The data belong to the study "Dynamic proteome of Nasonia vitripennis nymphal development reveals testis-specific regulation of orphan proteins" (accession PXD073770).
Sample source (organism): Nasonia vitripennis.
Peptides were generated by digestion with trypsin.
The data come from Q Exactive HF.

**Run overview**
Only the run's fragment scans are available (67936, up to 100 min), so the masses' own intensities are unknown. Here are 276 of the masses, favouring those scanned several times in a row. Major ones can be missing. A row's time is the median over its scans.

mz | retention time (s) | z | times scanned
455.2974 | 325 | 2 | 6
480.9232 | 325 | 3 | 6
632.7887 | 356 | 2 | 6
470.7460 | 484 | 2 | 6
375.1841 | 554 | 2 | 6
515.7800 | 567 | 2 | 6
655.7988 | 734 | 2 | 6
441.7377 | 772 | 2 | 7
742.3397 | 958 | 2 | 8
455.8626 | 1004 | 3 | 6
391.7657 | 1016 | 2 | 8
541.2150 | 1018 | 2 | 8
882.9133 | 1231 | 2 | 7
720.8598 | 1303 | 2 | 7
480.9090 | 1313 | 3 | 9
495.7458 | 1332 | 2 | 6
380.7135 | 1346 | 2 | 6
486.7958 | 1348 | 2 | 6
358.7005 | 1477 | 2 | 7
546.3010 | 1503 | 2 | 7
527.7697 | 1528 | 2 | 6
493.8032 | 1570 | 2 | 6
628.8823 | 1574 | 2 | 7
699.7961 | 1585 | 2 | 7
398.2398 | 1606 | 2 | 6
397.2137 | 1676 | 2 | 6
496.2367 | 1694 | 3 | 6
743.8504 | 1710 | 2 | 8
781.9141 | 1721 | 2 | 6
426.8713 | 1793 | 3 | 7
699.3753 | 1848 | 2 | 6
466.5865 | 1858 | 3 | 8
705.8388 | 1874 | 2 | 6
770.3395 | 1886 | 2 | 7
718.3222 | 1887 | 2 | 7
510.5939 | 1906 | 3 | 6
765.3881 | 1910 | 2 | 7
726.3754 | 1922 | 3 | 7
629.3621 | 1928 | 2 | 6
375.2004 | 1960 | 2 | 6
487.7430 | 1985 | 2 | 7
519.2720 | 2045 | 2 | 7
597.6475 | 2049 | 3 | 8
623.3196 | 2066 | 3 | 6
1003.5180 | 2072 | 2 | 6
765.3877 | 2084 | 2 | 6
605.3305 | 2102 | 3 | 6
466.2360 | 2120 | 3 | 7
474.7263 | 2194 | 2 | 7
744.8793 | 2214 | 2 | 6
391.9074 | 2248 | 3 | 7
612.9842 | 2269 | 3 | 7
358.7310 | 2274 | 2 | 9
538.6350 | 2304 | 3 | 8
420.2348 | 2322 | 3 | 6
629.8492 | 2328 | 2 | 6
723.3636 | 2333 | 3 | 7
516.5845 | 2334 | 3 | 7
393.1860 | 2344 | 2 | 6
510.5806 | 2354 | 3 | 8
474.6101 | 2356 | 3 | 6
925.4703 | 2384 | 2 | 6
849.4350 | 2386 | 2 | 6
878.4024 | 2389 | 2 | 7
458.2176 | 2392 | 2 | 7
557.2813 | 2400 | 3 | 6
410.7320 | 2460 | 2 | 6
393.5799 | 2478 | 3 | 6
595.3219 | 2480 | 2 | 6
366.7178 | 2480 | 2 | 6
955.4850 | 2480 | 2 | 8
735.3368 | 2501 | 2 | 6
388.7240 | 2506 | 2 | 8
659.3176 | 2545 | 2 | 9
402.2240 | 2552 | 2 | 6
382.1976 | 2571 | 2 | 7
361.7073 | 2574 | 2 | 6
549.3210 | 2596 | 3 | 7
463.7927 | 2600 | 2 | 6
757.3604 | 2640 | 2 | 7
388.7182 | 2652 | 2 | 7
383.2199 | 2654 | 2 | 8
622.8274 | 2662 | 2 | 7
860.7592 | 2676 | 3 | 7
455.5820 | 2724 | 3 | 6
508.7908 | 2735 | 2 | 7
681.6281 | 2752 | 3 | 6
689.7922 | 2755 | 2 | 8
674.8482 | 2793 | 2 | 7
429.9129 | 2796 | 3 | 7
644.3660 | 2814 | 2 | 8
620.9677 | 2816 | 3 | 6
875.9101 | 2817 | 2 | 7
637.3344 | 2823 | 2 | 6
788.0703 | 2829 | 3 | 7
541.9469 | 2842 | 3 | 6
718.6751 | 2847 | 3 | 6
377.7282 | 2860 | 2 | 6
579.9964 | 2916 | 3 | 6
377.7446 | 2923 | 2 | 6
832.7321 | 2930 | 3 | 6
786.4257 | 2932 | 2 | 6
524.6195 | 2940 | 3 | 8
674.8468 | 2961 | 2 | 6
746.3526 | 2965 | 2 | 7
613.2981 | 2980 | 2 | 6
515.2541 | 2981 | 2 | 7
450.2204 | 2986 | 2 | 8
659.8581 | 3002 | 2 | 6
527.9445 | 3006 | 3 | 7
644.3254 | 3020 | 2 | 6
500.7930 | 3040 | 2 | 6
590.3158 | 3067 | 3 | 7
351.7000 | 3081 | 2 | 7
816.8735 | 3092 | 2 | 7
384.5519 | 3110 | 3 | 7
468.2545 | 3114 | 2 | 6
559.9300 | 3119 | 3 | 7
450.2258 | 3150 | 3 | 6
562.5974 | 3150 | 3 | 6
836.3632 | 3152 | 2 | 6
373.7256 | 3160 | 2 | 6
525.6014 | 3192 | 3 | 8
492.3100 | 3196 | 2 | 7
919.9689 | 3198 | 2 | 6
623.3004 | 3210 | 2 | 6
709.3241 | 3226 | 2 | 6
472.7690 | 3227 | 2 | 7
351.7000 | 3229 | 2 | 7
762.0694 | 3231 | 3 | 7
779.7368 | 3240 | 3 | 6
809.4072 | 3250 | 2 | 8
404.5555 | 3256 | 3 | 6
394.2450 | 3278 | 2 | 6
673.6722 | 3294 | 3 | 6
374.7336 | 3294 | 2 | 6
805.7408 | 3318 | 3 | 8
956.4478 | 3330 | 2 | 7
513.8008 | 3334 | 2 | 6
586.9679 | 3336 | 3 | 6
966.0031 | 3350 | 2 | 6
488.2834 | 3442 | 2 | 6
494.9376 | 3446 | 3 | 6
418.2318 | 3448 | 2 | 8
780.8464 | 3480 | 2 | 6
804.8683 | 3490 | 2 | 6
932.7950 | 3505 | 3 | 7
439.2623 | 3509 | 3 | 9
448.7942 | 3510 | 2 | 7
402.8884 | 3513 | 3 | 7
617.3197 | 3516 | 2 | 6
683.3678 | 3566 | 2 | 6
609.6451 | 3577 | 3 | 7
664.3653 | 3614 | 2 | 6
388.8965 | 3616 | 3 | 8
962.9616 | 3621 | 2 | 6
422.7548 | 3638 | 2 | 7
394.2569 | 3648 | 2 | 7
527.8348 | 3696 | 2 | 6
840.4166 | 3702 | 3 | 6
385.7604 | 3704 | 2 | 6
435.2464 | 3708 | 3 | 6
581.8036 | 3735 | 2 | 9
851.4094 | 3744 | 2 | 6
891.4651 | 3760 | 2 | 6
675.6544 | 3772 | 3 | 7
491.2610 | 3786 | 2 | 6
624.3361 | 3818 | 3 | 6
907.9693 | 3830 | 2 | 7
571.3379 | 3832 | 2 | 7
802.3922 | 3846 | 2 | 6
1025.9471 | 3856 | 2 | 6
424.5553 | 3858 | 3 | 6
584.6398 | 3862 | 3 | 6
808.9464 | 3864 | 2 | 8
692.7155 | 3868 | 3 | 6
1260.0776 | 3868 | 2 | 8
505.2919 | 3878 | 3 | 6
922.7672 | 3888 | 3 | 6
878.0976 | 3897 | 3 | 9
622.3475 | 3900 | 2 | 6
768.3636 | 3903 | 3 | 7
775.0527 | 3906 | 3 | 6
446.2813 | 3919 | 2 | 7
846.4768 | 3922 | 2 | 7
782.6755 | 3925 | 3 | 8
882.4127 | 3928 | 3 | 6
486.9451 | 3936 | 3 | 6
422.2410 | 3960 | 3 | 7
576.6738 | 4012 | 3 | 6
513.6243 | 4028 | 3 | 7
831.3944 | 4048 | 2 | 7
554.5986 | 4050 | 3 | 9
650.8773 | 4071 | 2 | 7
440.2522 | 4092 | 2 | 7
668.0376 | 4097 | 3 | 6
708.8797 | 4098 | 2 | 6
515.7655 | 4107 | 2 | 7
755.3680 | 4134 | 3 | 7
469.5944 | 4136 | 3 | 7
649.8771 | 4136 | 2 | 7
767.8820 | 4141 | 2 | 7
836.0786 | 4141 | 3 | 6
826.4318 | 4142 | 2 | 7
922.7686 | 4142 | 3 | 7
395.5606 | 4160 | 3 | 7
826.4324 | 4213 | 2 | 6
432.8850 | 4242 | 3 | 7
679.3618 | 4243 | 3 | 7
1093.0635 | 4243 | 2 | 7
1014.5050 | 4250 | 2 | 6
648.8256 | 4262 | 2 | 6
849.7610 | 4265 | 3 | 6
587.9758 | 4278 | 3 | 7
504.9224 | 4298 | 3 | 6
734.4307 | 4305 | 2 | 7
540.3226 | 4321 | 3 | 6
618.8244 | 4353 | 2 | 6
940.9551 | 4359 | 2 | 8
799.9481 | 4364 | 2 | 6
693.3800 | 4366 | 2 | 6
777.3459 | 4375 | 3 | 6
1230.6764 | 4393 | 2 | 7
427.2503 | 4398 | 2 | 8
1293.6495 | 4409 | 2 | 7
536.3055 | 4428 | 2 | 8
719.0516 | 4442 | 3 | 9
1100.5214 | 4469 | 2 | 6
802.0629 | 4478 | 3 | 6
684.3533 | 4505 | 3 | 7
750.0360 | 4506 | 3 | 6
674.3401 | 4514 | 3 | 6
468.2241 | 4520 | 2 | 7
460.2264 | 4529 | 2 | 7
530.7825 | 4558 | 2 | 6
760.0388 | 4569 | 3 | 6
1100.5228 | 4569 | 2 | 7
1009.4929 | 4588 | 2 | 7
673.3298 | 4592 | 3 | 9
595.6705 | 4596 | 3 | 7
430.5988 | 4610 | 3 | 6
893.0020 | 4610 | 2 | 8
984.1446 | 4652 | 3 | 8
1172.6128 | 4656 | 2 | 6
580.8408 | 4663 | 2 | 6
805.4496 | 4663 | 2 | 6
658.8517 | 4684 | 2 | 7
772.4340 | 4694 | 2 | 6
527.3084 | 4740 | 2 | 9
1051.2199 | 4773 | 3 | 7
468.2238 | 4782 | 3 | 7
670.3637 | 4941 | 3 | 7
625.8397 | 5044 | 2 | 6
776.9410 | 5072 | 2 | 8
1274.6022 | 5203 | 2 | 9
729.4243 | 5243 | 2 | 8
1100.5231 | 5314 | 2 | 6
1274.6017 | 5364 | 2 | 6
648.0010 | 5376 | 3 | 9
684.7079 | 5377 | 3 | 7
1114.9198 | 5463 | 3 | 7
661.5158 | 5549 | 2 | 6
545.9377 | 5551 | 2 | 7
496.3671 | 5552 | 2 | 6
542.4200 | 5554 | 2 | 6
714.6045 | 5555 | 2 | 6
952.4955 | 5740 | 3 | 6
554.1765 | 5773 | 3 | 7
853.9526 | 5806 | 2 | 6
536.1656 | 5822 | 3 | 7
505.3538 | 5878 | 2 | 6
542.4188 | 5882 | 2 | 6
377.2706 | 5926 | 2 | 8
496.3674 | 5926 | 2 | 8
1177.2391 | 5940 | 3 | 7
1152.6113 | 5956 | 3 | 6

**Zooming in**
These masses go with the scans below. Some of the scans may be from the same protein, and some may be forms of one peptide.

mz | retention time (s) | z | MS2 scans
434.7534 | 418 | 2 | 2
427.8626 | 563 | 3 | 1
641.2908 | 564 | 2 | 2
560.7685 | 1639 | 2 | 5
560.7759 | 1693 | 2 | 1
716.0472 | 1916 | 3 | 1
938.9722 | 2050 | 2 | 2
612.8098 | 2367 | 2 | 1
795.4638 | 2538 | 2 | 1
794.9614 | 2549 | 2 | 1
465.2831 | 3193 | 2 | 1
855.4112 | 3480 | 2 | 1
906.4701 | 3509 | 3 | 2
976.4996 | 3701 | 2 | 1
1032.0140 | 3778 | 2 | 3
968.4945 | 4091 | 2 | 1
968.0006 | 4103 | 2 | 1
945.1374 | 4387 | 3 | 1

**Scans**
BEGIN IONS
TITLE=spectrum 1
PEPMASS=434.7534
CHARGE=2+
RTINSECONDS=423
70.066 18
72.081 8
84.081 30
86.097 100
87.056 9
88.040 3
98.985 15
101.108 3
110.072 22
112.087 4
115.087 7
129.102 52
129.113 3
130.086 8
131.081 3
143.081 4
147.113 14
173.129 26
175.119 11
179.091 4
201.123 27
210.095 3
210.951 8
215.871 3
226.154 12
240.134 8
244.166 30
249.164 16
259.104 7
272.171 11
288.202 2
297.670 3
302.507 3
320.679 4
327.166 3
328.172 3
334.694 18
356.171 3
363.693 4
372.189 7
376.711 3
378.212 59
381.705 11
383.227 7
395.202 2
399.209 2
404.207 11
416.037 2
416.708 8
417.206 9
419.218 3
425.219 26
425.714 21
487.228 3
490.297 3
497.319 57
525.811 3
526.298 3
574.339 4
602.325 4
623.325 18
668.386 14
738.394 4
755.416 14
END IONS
Annotation: 175.119: y1 | 272.171: y2 | 497.319: y4 | 249.164: y4++ | 668.386: y6 | 334.694: y6++ | 755.416: y7 | 378.212: y7++ | 201.123: b2 | 372.189: b4 | 297.670: y5-NH3++ | 738.394: y7-NH3 | 240.134: b3-H2O | 173.129: a2 | 226.154: internal-PK | 259.104: internal-SGN | 70.066: imm(P) | 84.081: imm(K-NH3) | 86.097: imm(L/I) | 87.056: imm(N) | 101.108: imm(K) | 112.087: imm(R-NH3) | 129.113: imm(R)
Candidates, best first:
1. ISGNPKPR (highly likely, 95%)

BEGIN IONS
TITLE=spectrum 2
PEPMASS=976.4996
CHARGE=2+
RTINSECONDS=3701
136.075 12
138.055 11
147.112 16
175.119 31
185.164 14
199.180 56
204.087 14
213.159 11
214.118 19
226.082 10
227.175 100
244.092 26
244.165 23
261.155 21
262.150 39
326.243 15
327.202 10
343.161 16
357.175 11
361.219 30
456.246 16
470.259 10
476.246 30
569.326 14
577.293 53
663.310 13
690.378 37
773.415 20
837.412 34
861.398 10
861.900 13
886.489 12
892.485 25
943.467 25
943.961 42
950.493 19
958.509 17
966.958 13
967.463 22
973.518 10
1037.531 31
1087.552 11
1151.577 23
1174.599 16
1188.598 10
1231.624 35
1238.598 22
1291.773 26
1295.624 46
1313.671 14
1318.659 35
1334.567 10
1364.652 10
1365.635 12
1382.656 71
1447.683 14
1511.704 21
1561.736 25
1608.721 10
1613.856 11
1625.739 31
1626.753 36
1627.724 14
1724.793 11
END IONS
Annotation: 175.119: y1 | 262.150: y2 | 361.219: y3 | 476.246: y4 | 577.293: y5 | 690.378: y6 | 837.412: y7 | 950.493: y8 | 1037.531: y9 | 1151.577: y10 | 1238.598: y11 | 1295.624: y12 | 1382.656: y13 | 1511.704: y14 | 1625.739: y15 | 1724.793: y16 | 227.175: b2 | 326.243: b3 | 569.326: b5 | 773.415: y7-CH4SO | 1174.599: y11-CH4SO | 1231.624: y12-CH4SO | 1318.659: y13-CH4SO | 1364.652: y13-H2O | 1365.635: y13-NH3 | 1561.736: y15-CH4SO | 1608.721: y15-NH3 | 199.180: a2 | 185.164: internal-LV-CO | 213.159: internal-LV | 214.118: internal-VN | 226.082: internal-NE-H2O | 244.092: internal-NE | 327.202: internal-LVN | 343.161: internal-VNE | 456.246: internal-LVNE | 1626.753: y15 isotope
Candidates, best first:
1. ILVNESGSNSLM(+15.99)ITDVSR picked at isotope +1 (almost certain, 99%)

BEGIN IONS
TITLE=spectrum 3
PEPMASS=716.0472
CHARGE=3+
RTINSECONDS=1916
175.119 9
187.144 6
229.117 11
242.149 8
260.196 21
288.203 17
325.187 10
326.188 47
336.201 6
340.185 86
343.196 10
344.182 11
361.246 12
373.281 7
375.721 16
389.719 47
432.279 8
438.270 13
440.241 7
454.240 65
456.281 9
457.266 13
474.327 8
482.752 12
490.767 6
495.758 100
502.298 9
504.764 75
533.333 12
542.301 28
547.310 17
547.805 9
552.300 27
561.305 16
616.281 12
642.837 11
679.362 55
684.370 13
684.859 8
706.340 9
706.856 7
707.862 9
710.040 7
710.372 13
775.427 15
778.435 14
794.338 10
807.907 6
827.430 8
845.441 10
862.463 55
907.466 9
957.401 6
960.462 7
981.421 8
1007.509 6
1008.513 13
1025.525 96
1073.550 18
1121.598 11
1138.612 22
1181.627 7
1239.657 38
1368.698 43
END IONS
Annotation: 260.196: y2 | 361.246: y3 | 432.279: y4 | 533.333: y5 | 775.427: y7 | 862.463: y8 | 1025.525: y9 | 1138.612: y10 | 1239.657: y11 | 1368.698: y12 | 684.859: y12++ | 542.301: b5 | 679.362: b6 | 340.185: b6++ | 778.435: b7 | 389.719: b7++ | 907.466: b8 | 454.240: b8++ | 1008.513: b9 | 504.764: b9++ | 1121.598: b10 | 561.305: b10++ | 642.837: b11++ | 845.441: y8-NH3 | 1007.509: y9-H2O | 495.758: b9-H2O++ | 552.300: b10-H2O++ | 710.040: parent-H2O+++ | 710.372: parent-NH3+++ | 229.117: internal-VE | 344.182: internal-ETI
Candidates, best first:
1. LRGSQHVETIYSNQTATLK (almost certain, 99%)

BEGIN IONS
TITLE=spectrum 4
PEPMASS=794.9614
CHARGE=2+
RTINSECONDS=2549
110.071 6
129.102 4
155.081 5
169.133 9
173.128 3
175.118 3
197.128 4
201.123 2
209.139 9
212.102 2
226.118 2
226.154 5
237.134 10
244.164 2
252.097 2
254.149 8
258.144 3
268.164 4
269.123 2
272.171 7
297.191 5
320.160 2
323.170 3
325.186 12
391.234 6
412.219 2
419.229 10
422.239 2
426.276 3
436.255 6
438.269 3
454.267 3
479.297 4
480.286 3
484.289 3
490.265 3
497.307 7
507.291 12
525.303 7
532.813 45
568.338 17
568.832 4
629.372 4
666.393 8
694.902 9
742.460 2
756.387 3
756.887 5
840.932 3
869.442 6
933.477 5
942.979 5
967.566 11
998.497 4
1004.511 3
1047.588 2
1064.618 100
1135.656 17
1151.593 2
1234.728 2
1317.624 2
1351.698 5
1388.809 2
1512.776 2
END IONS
Annotation: 175.118: y1 | 272.171: y2 | 629.372: y5 | 742.460: y6 | 967.566: y8 | 484.289: y8++ | 1064.618: y9 | 532.813: y9++ | 1135.656: y10 | 568.338: y10++ | 1234.728: y11 | 666.393: y12++ | 1388.809: y13 | 694.902: y13++ | 201.123: b2 | 258.144: b3 | 454.267: b5 | 525.303: b6 | 1047.588: y9-NH3 | 436.255: b5-H2O | 507.291: b6-H2O | 173.128: a2 | 497.307: a6 | 155.081: internal-GP | 169.133: internal-PV-CO | 197.128: internal-PV | 226.118: internal-PQ | 226.154: internal-KP | 254.149: internal-GPV | 268.164: internal-LGP | 323.170: internal-PPQ | 325.186: internal-GPVA
Candidates, best first:
1. SLGPVAPPQITQKPR (almost certain, 99%)
Likely interfering peptide: HVTVFAPTNQAFQK [z=2] - 237.134: b2 | 422.239: y3 | 933.477: y8 | 1004.511: y9 | 1351.698: y12

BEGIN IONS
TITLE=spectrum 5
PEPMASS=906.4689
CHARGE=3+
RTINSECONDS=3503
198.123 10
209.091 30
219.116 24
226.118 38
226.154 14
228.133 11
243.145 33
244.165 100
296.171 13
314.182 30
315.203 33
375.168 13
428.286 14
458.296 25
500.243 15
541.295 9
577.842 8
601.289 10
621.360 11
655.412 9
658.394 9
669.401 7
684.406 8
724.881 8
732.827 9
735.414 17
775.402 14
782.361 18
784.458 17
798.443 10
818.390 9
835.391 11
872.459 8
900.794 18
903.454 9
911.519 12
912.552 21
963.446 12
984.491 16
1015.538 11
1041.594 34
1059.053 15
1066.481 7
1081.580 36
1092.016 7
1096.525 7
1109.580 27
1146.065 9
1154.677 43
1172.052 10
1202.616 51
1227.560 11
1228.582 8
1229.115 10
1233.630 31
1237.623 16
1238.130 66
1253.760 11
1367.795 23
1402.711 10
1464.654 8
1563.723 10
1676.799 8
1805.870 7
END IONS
Annotation: 244.165: y2 | 315.203: y3 | 428.286: y4 | 655.412: y6 | 784.458: y7 | 912.552: y8 | 1041.594: y9 | 1154.677: y10 | 577.842: y10++ | 1253.760: y11 | 1367.795: y12 | 684.406: y12++ | 1015.538: y17++ | 1059.053: y18++ | 1109.580: y19++ | 1202.616: y21++ | 1238.130: y22++ | 243.145: b2 | 314.182: b3 | 500.243: b5 | 601.289: b6 | 835.391: b8 | 963.446: b9 | 1464.654: b13 | 732.827: b13++ | 1563.723: b14 | 782.361: b14++ | 1676.799: b15 | 1805.870: b16 | 1237.623: b22++ | 226.154: y2-H2O | 226.118: b2-NH3 | 296.171: b3-H2O | 1229.115: b22-NH3++ | 900.794: parent-NH3+++ | 228.133: internal-NL
Candidates, best first:
1. NKAGETSFQC(+57.02)NLNVIEKEQVLAPK (almost certain, 99%)

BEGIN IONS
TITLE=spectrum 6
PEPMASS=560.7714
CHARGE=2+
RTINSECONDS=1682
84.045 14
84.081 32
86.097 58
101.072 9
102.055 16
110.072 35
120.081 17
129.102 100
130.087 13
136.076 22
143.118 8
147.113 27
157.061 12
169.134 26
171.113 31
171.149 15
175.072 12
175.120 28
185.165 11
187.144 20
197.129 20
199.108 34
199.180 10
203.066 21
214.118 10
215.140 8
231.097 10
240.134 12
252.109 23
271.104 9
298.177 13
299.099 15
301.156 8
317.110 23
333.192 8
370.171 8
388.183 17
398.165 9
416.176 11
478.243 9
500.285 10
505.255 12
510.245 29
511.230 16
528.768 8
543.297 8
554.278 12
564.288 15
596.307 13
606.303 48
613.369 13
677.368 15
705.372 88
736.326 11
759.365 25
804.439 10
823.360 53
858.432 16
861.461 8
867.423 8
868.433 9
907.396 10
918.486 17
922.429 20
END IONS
Annotation: 175.120: y1 | 505.255: y4 | 606.303: y5 | 705.372: y6 | 804.439: y7 | 861.461: y8 | 918.486: y9 | 203.066: b2 | 317.110: b4 | 416.176: b5 | 299.099: b4-H2O | 398.165: b5-H2O | 175.072: a2 | 388.183: a5 | 214.118: internal-GGV
Candidates, best first:
1. SDGGVVTC(+57.02)VAR (highly likely, 90%)
Likely interfering peptide: TPVSEDM(+15.99)LGR [z=2] - 199.108: b2 | 298.177: b3 | 736.326: y6 | 823.360: y7 | 922.429: y8

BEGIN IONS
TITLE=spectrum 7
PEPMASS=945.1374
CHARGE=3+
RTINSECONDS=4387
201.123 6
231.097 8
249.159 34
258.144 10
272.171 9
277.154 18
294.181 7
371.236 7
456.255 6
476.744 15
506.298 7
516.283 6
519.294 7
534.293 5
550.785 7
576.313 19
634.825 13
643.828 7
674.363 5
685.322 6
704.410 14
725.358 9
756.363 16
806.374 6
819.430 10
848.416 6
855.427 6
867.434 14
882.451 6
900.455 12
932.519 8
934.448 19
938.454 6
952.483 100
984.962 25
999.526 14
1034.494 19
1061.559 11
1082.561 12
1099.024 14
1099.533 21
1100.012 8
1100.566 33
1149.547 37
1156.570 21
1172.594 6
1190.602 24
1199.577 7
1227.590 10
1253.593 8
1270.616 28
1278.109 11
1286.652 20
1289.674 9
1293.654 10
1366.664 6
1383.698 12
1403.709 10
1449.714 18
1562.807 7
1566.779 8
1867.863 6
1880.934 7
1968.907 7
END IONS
Annotation: 456.255: y4 | 685.322: y6 | 756.363: y7 | 855.427: y8 | 952.483: y9 | 476.744: y9++ | 1156.570: y11 | 1270.616: y12 | 1383.698: y13 | 201.123: b2 | 258.144: b3 | 674.363: b6 | 900.455: b8 | 999.526: b9 | 1100.566: b10 | 550.785: b10++ | 1286.652: b11 | 643.828: b11++ | 1449.714: b12 | 725.358: b12++ | 1562.807: b13 | 867.434: b15++ | 1880.934: b16 | 1253.593: y12-NH3 | 1366.664: y13-NH3 | 882.451: b8-H2O | 1082.561: b10-H2O | 634.825: b11-H2O++ | 249.159: internal-YI-CO | 277.154: internal-YI
Candidates, best first:
1. VTGRPYPEVTWYINGFPVANDATHK picked at isotope +1 (almost certain, 99%)

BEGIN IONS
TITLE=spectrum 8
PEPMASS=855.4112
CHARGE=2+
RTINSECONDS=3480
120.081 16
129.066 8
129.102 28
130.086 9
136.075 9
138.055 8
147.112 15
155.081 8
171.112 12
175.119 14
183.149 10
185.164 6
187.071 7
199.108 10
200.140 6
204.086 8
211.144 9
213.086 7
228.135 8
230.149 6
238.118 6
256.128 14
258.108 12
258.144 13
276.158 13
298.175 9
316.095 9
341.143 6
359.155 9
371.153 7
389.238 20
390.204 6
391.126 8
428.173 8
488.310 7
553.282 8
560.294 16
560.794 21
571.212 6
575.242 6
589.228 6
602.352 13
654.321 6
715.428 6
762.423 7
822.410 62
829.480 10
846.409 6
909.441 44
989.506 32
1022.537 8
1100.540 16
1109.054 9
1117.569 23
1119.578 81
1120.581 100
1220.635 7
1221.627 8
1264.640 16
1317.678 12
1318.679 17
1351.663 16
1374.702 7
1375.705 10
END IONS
Annotation: 147.112: y1 | 276.158: y2 | 389.238: y3 | 488.310: y4 | 602.352: y5 | 715.428: y6 | 829.480: y7 | 989.506: y8 | 1117.569: y9 | 1264.640: y10 | 1351.663: y11 | 129.066: b2 | 258.108: b3 | 359.155: b4 | 129.102: y1-H2O | 130.086: y1-NH3 | 258.144: y2-H2O | 1100.540: y9-NH3 | 341.143: b4-H2O | 428.173: b5-H2O | 575.242: b6-H2O | 846.409: parent-H2O++ | 120.081: imm(F)
Candidates, best first:
1. AGETSFQC(+57.02)NLNVIEK (almost certain, 99%)

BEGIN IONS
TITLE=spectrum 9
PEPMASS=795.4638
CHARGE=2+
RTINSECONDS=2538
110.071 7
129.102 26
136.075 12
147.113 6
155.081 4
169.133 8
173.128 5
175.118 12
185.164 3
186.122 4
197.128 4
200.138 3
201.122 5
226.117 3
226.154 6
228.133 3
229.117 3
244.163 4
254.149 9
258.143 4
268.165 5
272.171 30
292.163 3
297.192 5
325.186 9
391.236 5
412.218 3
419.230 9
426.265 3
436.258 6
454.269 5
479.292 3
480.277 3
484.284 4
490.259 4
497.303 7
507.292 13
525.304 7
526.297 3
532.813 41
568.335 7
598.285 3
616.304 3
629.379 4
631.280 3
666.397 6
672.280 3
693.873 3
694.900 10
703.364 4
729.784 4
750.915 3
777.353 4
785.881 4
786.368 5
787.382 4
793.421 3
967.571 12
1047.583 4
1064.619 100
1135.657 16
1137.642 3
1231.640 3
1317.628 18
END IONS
Annotation: 175.118: y1 | 272.171: y2 | 629.379: y5 | 967.571: y8 | 484.284: y8++ | 1064.619: y9 | 532.813: y9++ | 1135.657: y10 | 568.335: y10++ | 666.397: y12++ | 694.900: y13++ | 201.122: b2 | 258.143: b3 | 454.269: b5 | 525.304: b6 | 1047.583: y9-NH3 | 436.258: b5-H2O | 507.292: b6-H2O | 173.128: a2 | 497.303: a6 | 155.081: internal-GP | 169.133: internal-PV-CO | 197.128: internal-PV | 226.117: internal-PQ | 226.154: internal-KP | 254.149: internal-GPV | 268.165: internal-LGP | 325.186: internal-GPVA
Candidates, best first:
1. SLGPVAPPQITQKPR picked at isotope +1 (almost certain, 99%)

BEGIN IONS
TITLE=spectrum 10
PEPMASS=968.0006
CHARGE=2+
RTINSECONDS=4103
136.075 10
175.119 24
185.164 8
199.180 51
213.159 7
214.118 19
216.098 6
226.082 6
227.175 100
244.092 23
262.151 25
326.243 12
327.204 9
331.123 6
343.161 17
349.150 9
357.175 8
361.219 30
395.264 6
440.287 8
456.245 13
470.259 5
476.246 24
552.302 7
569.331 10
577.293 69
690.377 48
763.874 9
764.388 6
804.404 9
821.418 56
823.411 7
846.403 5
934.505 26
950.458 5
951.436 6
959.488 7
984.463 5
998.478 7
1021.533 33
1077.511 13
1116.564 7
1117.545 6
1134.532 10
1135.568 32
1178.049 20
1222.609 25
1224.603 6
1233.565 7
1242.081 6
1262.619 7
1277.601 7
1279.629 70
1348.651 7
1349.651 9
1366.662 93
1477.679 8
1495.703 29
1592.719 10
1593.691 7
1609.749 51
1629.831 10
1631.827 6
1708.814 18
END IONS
Annotation: 175.119: y1 | 262.151: y2 | 361.219: y3 | 476.246: y4 | 577.293: y5 | 690.377: y6 | 821.418: y7 | 934.505: y8 | 1021.533: y9 | 1135.568: y10 | 1222.609: y11 | 1279.629: y12 | 1366.662: y13 | 1495.703: y14 | 1609.749: y15 | 1708.814: y16 | 227.175: b2 | 326.243: b3 | 440.287: b4 | 569.331: b5 | 1348.651: y13-H2O | 1592.719: y15-NH3 | 846.403: y16-NH3++ | 552.302: b5-NH3 | 984.463: b10-NH3 | 199.180: a2 | 959.488: parent-NH3++ | 185.164: internal-LV-CO | 213.159: internal-LV | 214.118: internal-VN | 216.098: internal-NE-CO | 226.082: internal-NE-H2O | 244.092: internal-NE | 327.204: internal-LVN | 331.123: internal-NES | 343.161: internal-VNE | 456.245: internal-LVNE | 1349.651: y13-H2O isotope
Candidates, best first:
1. ILVNESGSNSLMITDVSR (almost certain, 99%)

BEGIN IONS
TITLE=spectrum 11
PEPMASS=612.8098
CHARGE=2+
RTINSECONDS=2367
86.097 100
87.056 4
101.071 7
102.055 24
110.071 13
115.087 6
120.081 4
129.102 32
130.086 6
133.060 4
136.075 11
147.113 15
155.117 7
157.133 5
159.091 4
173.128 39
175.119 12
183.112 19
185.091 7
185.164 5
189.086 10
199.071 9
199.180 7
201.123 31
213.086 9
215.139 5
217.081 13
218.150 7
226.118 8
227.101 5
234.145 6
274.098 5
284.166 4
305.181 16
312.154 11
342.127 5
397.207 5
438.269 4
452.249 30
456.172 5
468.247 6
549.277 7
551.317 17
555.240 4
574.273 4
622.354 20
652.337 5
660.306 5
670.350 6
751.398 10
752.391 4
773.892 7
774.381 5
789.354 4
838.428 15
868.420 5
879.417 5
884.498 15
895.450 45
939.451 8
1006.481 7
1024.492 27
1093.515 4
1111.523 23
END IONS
Annotation: 147.113: y1 | 218.150: y2 | 305.181: y3 | 452.249: y4 | 551.317: y5 | 622.354: y6 | 751.398: y7 | 838.428: y8 | 895.450: y9 | 1024.492: y10 | 1111.523: y11 | 201.123: b2 | 129.102: y1-H2O | 130.086: y1-NH3 | 1006.481: y10-H2O | 1093.515: y11-H2O | 183.112: b2-H2O | 312.154: b3-H2O | 173.128: a2 | 189.086: internal-SE-CO | 199.071: internal-SE-H2O | 217.081: internal-SE | 86.097: imm(L/I) | 102.055: imm(E) | 120.081: imm(F)
Candidates, best first:
1. LSEGSEAVFSAK (almost certain, 99%)
Likely interfering peptide: ASKPAAGSPQADWVAYSK [z=3] - 234.145: y2 | 397.207: y3 | 468.247: y4 | 670.350: b8 | 868.420: y7 | 939.451: y8

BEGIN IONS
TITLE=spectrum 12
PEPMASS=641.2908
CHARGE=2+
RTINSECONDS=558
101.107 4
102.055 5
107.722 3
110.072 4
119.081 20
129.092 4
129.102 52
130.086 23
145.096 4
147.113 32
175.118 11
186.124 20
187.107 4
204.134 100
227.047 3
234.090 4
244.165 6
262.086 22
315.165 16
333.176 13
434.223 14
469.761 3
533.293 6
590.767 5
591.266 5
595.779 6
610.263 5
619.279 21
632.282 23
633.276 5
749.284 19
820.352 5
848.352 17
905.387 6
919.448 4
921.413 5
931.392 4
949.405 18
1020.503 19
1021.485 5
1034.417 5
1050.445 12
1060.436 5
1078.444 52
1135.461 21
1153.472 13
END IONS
Annotation: 147.113: y1 | 204.134: y2 | 333.176: y3 | 434.223: y4 | 533.293: y5 | 919.448: y8 | 1020.503: y9 | 590.767: y10++ | 262.086: b2 | 749.284: b6 | 848.352: b7 | 949.405: b8 | 1078.444: b9 | 1135.461: b10 | 129.102: y1-H2O | 130.086: y1-NH3 | 186.124: y2-H2O | 187.107: y2-NH3 | 315.165: y3-H2O | 931.392: b8-H2O | 1060.436: b9-H2O | 234.090: a2 | 921.413: a8 | 1050.445: a9 | 632.282: parent-H2O++ | 101.107: imm(K) | 102.055: imm(E) | 591.266: y10++ isotope
Candidates, best first:
1. TC(+57.02)TDRDVTEGK (almost certain, 99%)

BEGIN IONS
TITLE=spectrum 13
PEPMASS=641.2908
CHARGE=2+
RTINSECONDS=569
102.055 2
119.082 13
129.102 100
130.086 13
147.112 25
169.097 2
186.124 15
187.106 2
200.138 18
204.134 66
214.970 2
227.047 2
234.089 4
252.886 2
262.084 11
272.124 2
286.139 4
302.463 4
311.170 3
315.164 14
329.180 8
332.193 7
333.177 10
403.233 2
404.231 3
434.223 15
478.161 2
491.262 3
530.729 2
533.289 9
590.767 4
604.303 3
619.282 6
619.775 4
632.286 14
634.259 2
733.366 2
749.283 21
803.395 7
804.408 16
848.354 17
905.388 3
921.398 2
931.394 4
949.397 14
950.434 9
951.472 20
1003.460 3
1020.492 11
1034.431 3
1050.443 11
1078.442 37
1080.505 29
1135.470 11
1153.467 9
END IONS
The same precursor as scan 12 and at about the same time. Shared peaks include that scan's b10, y1, y2, y3, y4, y5, y9 and y10++.
Annotation: 147.112: y1 | 204.134: y2 | 333.177: y3 | 434.223: y4 | 533.289: y5 | 804.408: y7 | 1020.492: y9 | 590.767: y10++ | 262.084: b2 | 478.161: b4 | 634.259: b5 | 749.283: b6 | 848.354: b7 | 949.397: b8 | 1078.442: b9 | 1135.470: b10 | 129.102: y1-H2O | 130.086: y1-NH3 | 186.124: y2-H2O | 187.106: y2-NH3 | 315.164: y3-H2O | 1003.460: y9-NH3 | 931.394: b8-H2O | 530.729: b9-H2O++ | 234.089: a2 | 1050.443: a9 | 632.286: parent-H2O++ | 102.055: imm(E)
Candidates, best first:
1. TC(+57.02)TDRDVTEGK (almost certain, 99%)

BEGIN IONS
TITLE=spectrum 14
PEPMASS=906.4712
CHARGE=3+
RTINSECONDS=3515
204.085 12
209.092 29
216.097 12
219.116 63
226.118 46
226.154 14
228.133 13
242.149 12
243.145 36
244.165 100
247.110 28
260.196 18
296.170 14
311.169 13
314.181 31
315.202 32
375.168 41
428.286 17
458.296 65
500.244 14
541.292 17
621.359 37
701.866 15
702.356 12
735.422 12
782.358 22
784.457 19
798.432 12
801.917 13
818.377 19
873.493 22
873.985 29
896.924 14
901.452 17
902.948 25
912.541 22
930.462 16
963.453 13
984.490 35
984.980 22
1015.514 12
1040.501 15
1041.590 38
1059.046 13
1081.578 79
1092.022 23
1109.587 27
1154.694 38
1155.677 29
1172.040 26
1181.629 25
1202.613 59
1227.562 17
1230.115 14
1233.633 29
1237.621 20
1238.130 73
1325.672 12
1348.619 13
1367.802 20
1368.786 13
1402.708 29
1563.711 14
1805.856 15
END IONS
Same precursor as scan 5 and at about the same time. Recurring here: scan 5's y8, y9, y10, y12, y18++, y19++, y21++ and y22++.
Annotation: 244.165: y2 | 315.202: y3 | 428.286: y4 | 784.457: y7 | 912.541: y8 | 1041.590: y9 | 1154.694: y10 | 1367.802: y12 | 1059.046: y18++ | 1109.587: y19++ | 1202.613: y21++ | 1238.130: y22++ | 243.145: b2 | 314.181: b3 | 500.244: b5 | 963.453: b9 | 1563.711: b14 | 782.358: b14++ | 1805.856: b16 | 1237.621: b22++ | 226.154: y2-H2O | 226.118: b2-NH3 | 296.170: b3-H2O | 818.377: b8-NH3 | 228.133: internal-NL
Candidates, best first:
1. NKAGETSFQC(+57.02)NLNVIEKEQVLAPK (almost certain, 99%)

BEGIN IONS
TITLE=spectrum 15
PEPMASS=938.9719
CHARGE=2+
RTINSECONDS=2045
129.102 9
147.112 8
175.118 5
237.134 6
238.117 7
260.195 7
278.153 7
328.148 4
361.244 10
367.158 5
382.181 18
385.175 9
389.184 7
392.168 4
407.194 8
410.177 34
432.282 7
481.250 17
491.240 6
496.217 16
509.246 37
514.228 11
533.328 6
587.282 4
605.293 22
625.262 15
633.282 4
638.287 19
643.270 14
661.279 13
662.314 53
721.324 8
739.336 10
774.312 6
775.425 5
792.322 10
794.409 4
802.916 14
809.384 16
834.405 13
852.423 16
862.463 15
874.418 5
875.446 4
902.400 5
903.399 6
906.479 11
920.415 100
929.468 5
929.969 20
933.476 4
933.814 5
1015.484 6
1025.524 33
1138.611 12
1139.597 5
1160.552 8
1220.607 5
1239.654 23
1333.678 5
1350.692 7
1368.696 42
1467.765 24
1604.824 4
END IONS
Relative to scan 3, the neutral mass is about 269.19 Da lighter. The peaks in common include scan 3's y4, y5, y7, y8, y9, y10, y11 and y12. Shifted by that mass: scan 3's b6 to 410.177 (b4 here), b7 to 509.246 (b5 here), b8 to 638.287 (b6 here), b9 to 739.336 (b7 here), b10 to 852.423 (b8 here).
Annotation: 147.112: y1 | 260.195: y2 | 361.244: y3 | 432.282: y4 | 533.328: y5 | 775.425: y7 | 862.463: y8 | 1025.524: y9 | 1138.611: y10 | 1239.654: y11 | 1368.696: y12 | 1467.765: y13 | 1604.824: y14 | 802.916: y14++ | 410.177: b4 | 509.246: b5 | 638.287: b6 | 739.336: b7 | 852.423: b8 | 1015.484: b9 | 809.384: b15++ | 129.102: y1-H2O | 1350.692: y12-H2O | 794.409: y14-NH3++ | 392.168: b4-H2O | 491.240: b5-H2O | 721.324: b7-H2O | 834.405: b8-H2O | 382.181: a4 | 481.250: a5 | 929.969: parent-H2O++ | 237.134: internal-HV
Candidates, best first:
1. GSQHVETIYSNQTATLK (almost certain, 99%)

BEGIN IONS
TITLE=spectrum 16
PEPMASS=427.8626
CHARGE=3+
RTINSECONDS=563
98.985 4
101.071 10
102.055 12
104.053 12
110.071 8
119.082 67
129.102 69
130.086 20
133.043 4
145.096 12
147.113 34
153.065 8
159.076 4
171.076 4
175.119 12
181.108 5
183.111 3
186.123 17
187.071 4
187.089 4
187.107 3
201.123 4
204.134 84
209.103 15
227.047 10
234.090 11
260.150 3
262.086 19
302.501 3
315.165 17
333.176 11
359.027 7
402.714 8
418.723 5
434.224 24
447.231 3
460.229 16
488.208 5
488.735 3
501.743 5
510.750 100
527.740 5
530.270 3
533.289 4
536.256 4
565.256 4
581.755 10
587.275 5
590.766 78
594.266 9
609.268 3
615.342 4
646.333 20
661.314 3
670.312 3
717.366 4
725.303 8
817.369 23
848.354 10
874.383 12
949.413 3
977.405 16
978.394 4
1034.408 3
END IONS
Same neutral mass as scan 12, at another charge and at about the same time. Shared peaks include that scan's b2, b7, y1, y2, y3, y4, y5 and y10++.
Annotation: 147.113: y1 | 204.134: y2 | 333.176: y3 | 434.224: y4 | 533.289: y5 | 402.714: y7++ | 460.229: y8++ | 510.750: y9++ | 590.766: y10++ | 262.086: b2 | 848.354: b7 | 129.102: y1-H2O | 130.086: y1-NH3 | 186.123: y2-H2O | 187.107: y2-NH3 | 315.165: y3-H2O | 209.103: y4-NH3++ | 501.743: y9-H2O++ | 581.755: y10-H2O++ | 234.090: a2 | 159.076: internal-EG-CO | 183.111: internal-VT-H2O | 187.071: internal-EG | 201.123: internal-VT | 488.208: internal-TDRD | 102.055: imm(E) | 133.043: imm(C(cam))
Candidates, best first:
1. TC(+57.02)TDRDVTEGK (almost certain, 99%)

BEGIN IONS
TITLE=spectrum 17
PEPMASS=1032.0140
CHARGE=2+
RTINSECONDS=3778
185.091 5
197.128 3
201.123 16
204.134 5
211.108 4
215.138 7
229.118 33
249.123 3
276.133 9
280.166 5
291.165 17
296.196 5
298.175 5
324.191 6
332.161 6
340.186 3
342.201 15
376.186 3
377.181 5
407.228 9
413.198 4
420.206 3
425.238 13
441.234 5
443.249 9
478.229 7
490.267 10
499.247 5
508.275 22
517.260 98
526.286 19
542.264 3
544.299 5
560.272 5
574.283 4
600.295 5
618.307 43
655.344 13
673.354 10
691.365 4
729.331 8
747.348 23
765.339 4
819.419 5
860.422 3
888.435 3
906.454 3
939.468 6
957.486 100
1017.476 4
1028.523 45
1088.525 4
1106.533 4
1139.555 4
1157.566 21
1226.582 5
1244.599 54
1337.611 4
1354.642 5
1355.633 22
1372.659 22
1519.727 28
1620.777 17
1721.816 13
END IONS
Annotation: 204.134: y2 | 291.165: y3 | 420.206: y4 | 517.260: y5 | 618.307: y6 | 747.348: y7 | 957.486: y9 | 1028.523: y10 | 1157.566: y11 | 1244.599: y12 | 1372.659: y13 | 1519.727: y14 | 1620.777: y15 | 1721.816: y16 | 229.118: b2 | 342.201: b3 | 443.249: b4 | 544.299: b5 | 691.365: b6 | 819.419: b7 | 906.454: b8 | 1106.533: b10 | 499.247: y5-H2O | 600.295: y6-H2O | 939.468: y9-H2O | 1139.555: y11-H2O | 1226.582: y12-H2O | 1354.642: y13-H2O | 1355.633: y13-NH3 | 211.108: b2-H2O | 324.191: b3-H2O | 425.238: b4-H2O | 526.286: b5-H2O | 673.354: b6-H2O | 888.435: b8-H2O | 1088.525: b10-H2O | 201.123: a2 | 197.128: internal-IT-H2O | 215.138: internal-IT | 249.123: internal-TF | 276.133: internal-FQ | 340.186: internal-PIE | 377.181: internal-TFQ | 441.234: internal-PIET | 478.229: internal-TTFQ
Candidates, best first:
1. EVITTFQSEAPIETPESGK (almost certain, 99%)

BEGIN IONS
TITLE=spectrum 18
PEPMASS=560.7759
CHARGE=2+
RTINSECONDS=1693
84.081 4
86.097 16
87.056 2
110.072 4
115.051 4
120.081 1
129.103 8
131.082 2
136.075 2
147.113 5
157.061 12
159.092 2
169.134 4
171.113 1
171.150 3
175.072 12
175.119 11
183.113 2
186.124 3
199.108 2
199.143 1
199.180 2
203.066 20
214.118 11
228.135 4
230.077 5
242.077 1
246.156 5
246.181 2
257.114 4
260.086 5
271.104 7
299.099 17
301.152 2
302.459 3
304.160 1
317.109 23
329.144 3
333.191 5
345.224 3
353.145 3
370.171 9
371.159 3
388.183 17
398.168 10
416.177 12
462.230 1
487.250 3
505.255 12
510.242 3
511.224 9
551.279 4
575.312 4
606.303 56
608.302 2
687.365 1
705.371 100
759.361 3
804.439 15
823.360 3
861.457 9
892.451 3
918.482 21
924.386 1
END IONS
Same precursor as scan 6 and at about the same time. Recurring here: that scan's b5, y1, y4, y5, y6, y7, y8 and y9.
Annotation: 175.119: y1 | 246.156: y2 | 345.224: y3 | 505.255: y4 | 606.303: y5 | 705.371: y6 | 804.439: y7 | 861.457: y8 | 918.482: y9 | 203.066: b2 | 260.086: b3 | 317.109: b4 | 416.177: b5 | 687.365: y6-H2O | 242.077: b3-H2O | 299.099: b4-H2O | 398.168: b5-H2O | 175.072: a2 | 388.183: a5 | 87.056: internal-GG-CO | 115.051: internal-GG | 171.113: internal-VA | 171.150: internal-VV-CO | 199.143: internal-VV | 214.118: internal-GGV | 230.077: internal-DGG | 329.144: internal-DGGV
Candidates, best first:
1. SDGGVVTC(+57.02)VAR (almost certain, 99%)

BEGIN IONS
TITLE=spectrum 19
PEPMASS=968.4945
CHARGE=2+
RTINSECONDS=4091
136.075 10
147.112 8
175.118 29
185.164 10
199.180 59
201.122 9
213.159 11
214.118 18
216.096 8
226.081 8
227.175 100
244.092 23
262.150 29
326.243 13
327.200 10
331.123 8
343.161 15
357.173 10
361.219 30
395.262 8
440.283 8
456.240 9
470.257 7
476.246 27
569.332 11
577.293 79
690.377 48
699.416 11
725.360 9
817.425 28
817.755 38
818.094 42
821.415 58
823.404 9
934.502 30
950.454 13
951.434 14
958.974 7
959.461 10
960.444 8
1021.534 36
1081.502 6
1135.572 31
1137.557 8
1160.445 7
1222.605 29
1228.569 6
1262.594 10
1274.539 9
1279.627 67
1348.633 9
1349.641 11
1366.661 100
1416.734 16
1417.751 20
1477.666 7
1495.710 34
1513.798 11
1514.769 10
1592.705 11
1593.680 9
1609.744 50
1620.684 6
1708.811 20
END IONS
Annotation: 175.118: y1 | 262.150: y2 | 361.219: y3 | 476.246: y4 | 577.293: y5 | 690.377: y6 | 821.415: y7 | 934.502: y8 | 1021.534: y9 | 1135.572: y10 | 1222.605: y11 | 1279.627: y12 | 1366.661: y13 | 1495.710: y14 | 1609.744: y15 | 1708.811: y16 | 227.175: b2 | 326.243: b3 | 440.283: b4 | 569.332: b5 | 1262.594: y12-NH3 | 1349.641: y13-NH3 | 1592.705: y15-NH3 | 199.180: a2 | 185.164: internal-LV-CO | 201.122: internal-SL | 213.159: internal-LV | 214.118: internal-VN | 216.096: internal-NE-CO | 226.081: internal-NE-H2O | 244.092: internal-NE | 327.200: internal-LVN | 331.123: internal-NES | 343.161: internal-VNE
Candidates, best first:
1. ILVNESGSNSLMITDVSR picked at isotope +1 (almost certain, 99%)

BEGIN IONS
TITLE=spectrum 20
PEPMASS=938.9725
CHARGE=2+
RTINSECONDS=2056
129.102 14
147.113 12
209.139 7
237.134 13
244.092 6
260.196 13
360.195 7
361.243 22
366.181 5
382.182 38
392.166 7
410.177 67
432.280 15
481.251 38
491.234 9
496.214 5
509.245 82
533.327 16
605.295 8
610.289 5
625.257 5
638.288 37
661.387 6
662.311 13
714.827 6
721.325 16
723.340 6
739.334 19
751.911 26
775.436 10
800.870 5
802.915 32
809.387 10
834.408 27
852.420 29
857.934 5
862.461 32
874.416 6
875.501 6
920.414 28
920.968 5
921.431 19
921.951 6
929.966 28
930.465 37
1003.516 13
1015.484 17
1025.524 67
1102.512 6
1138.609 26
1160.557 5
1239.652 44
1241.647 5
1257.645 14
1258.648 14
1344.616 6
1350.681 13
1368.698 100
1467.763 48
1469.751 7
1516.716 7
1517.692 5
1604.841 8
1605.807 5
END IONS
Same precursor as scan 15 and at about the same time. Recurring here: that scan's y7, y8, y9, y10, y11, y12, y13 and y14++.
Annotation: 147.113: y1 | 260.196: y2 | 361.243: y3 | 432.280: y4 | 533.327: y5 | 661.387: y6 | 775.436: y7 | 862.461: y8 | 1025.524: y9 | 1138.609: y10 | 1239.652: y11 | 1368.698: y12 | 1467.763: y13 | 802.915: y14++ | 410.177: b4 | 509.245: b5 | 638.288: b6 | 739.334: b7 | 852.420: b8 | 1015.484: b9 | 1102.512: b10 | 1344.616: b12 | 723.340: b13++ | 129.102: y1-H2O | 1350.681: y12-H2O | 857.934: y15-H2O++ | 392.166: b4-H2O | 491.234: b5-H2O | 721.325: b7-H2O | 834.408: b8-H2O | 714.827: b13-NH3++ | 800.870: b15-NH3++ | 382.182: a4 | 481.251: a5 | 610.289: a6 | 929.966: parent-H2O++ | 930.465: parent-NH3++ | 209.139: internal-HV-CO | 237.134: internal-HV
Candidates, best first:
1. GSQHVETIYSNQTATLK (almost certain, 99%)

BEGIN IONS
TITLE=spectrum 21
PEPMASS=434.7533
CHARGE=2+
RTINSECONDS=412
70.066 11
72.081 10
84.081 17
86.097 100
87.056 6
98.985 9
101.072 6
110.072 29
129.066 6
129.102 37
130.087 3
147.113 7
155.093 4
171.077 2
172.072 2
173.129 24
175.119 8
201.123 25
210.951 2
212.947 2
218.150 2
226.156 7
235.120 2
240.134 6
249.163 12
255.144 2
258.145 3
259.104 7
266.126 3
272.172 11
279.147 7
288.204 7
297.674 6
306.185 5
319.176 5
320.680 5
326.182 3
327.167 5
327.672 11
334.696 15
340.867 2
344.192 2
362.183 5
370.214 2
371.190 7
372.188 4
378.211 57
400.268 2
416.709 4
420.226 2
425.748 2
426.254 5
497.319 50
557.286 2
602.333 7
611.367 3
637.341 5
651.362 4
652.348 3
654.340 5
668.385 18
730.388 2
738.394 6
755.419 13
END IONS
Same precursor as scan 1 and at about the same time. The peaks in common include scan 1's y1, y2, y4, y4++, y6, y6++, y7 and y7++.
Annotation: 175.119: y1 | 272.172: y2 | 400.268: y3 | 497.319: y4 | 249.163: y4++ | 611.367: y5 | 306.185: y5++ | 668.385: y6 | 334.696: y6++ | 755.419: y7 | 378.211: y7++ | 201.123: b2 | 258.145: b3 | 372.188: b4 | 255.144: y2-NH3 | 297.674: y5-NH3++ | 651.362: y6-NH3 | 326.182: y6-NH3++ | 738.394: y7-NH3 | 240.134: b3-H2O | 173.129: a2 | 344.192: a4 | 425.748: parent-H2O++ | 172.072: internal-GN | 226.156: internal-PK | 259.104: internal-SGN | 70.066: imm(P) | 84.081: imm(K-NH3) | 86.097: imm(L/I) | 87.056: imm(N)
Candidates, best first:
1. ISGNPKPR (almost certain, 99%)

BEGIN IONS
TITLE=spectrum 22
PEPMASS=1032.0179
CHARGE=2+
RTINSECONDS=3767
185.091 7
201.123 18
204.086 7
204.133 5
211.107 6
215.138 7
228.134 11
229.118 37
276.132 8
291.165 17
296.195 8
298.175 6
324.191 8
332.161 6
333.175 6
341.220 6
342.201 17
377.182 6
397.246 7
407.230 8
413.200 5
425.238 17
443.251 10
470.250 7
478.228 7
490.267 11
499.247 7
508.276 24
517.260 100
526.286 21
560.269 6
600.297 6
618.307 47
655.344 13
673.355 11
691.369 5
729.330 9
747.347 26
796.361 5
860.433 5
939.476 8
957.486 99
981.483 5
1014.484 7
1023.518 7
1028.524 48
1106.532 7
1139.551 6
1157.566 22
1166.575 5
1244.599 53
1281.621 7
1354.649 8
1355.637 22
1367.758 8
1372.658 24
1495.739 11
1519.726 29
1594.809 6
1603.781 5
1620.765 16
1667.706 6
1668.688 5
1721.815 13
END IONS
The same precursor as scan 17 and at about the same time. Shared peaks include that scan's y9, y10, y11, y12, y13, y14, y15 and y16.
Annotation: 204.133: y2 | 291.165: y3 | 517.260: y5 | 618.307: y6 | 747.347: y7 | 860.433: y8 | 957.486: y9 | 1028.524: y10 | 1157.566: y11 | 1244.599: y12 | 1372.658: y13 | 1519.726: y14 | 1620.765: y15 | 1721.815: y16 | 229.118: b2 | 342.201: b3 | 443.251: b4 | 691.369: b6 | 1106.532: b10 | 499.247: y5-H2O | 600.297: y6-H2O | 939.476: y9-H2O | 1139.551: y11-H2O | 1354.649: y13-H2O | 1355.637: y13-NH3 | 211.107: b2-H2O | 324.191: b3-H2O | 425.238: b4-H2O | 526.286: b5-H2O | 673.355: b6-H2O | 201.123: a2 | 215.138: internal-IT | 276.132: internal-FQ | 377.182: internal-TFQ | 478.228: internal-TTFQ
Candidates, best first:
1. EVITTFQSEAPIETPESGK (almost certain, 99%)

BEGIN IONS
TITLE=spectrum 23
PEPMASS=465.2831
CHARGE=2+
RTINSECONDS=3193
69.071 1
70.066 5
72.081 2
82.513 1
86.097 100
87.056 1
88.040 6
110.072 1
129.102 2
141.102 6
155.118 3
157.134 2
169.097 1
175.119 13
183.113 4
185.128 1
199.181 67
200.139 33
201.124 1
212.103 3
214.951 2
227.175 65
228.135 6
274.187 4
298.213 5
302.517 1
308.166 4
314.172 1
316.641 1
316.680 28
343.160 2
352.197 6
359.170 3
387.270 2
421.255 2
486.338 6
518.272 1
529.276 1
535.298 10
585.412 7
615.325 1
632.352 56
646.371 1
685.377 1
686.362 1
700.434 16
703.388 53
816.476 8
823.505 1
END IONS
Annotation: 175.119: y1 | 274.187: y2 | 421.255: y3 | 535.298: y4 | 632.352: y5 | 316.680: y5++ | 703.388: y6 | 352.197: y6++ | 816.476: y7 | 227.175: b2 | 298.213: b3 | 518.272: y4-NH3 | 615.325: y5-NH3 | 308.166: y5-NH3++ | 686.362: y6-NH3 | 199.181: a2 | 141.102: internal-AP-CO | 157.134: internal-LA-CO | 169.097: internal-AP | 185.128: internal-LA | 212.103: internal-PN | 359.170: internal-PNF | 70.066: imm(P) | 72.081: imm(V) | 86.097: imm(L/I) | 87.056: imm(N)
Candidates, best first:
1. ILAPNFVR (almost certain, 99%)
Likely interfering peptide: NIDVVIVR [z=2] - 228.135: b2 | 343.160: b3 | 387.270: y3 | 486.338: y4 | 585.412: y5 | 700.434: y6

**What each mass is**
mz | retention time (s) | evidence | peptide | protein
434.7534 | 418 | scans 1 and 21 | ISGNPKPR | Titin (A0A7M7QQV0)
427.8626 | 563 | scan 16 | TC(+57.02)TDRDVTEGK | Titin (A0A7M7QQV0)
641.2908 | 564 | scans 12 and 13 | TC(+57.02)TDRDVTEGK | Titin (A0A7M7QQV0)
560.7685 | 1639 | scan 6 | SDGGVVTC(+57.02)VAR | Titin (A0A7M7QQV0)
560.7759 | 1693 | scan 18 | SDGGVVTC(+57.02)VAR | Titin (A0A7M7QQV0)
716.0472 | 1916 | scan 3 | LRGSQHVETIYSNQTATLK | Titin (A0A7M7QQV0)
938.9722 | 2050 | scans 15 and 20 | GSQHVETIYSNQTATLK | Titin (A0A7M7QQV0)
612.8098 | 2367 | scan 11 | LSEGSEAVFSAK | Titin (A0A7M7QQV0)
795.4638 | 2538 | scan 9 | SLGPVAPPQITQKPR picked at isotope +1 | Titin (A0A7M7QQV0)
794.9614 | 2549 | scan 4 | SLGPVAPPQITQKPR | Titin (A0A7M7QQV0)
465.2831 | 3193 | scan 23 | ILAPNFVR | Titin (A0A7M7QQV0)
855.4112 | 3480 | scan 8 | AGETSFQC(+57.02)NLNVIEK | Titin (A0A7M7QQV0)
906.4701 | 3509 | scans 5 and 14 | NKAGETSFQC(+57.02)NLNVIEKEQVLAPK | Titin (A0A7M7QQV0)
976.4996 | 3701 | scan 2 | ILVNESGSNSLM(+15.99)ITDVSR picked at isotope +1 | Titin (A0A7M7QQV0)
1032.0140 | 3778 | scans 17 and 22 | EVITTFQSEAPIETPESGK | Titin (A0A7M7QQV0)
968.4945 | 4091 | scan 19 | ILVNESGSNSLMITDVSR picked at isotope +1 | Titin (A0A7M7QQV0)
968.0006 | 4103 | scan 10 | ILVNESGSNSLMITDVSR | Titin (A0A7M7QQV0)
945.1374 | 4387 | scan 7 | VTGRPYPEVTWYINGFPVANDATHK picked at isotope +1 | Titin (A0A7M7QQV0)

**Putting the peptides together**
- Scans 1, 2, 3, 4, 5, 6, 7, 8, 9, 10, 11, 12, 13, 14, 15, 16, 17, 18, 19, 20, 21, 22 and 23: 13 peptides of Titin (A0A7M7QQV0). These scans cover residues 224-238, 242-261, 271-289, 338-375 and 383-460 of its 20151 residues.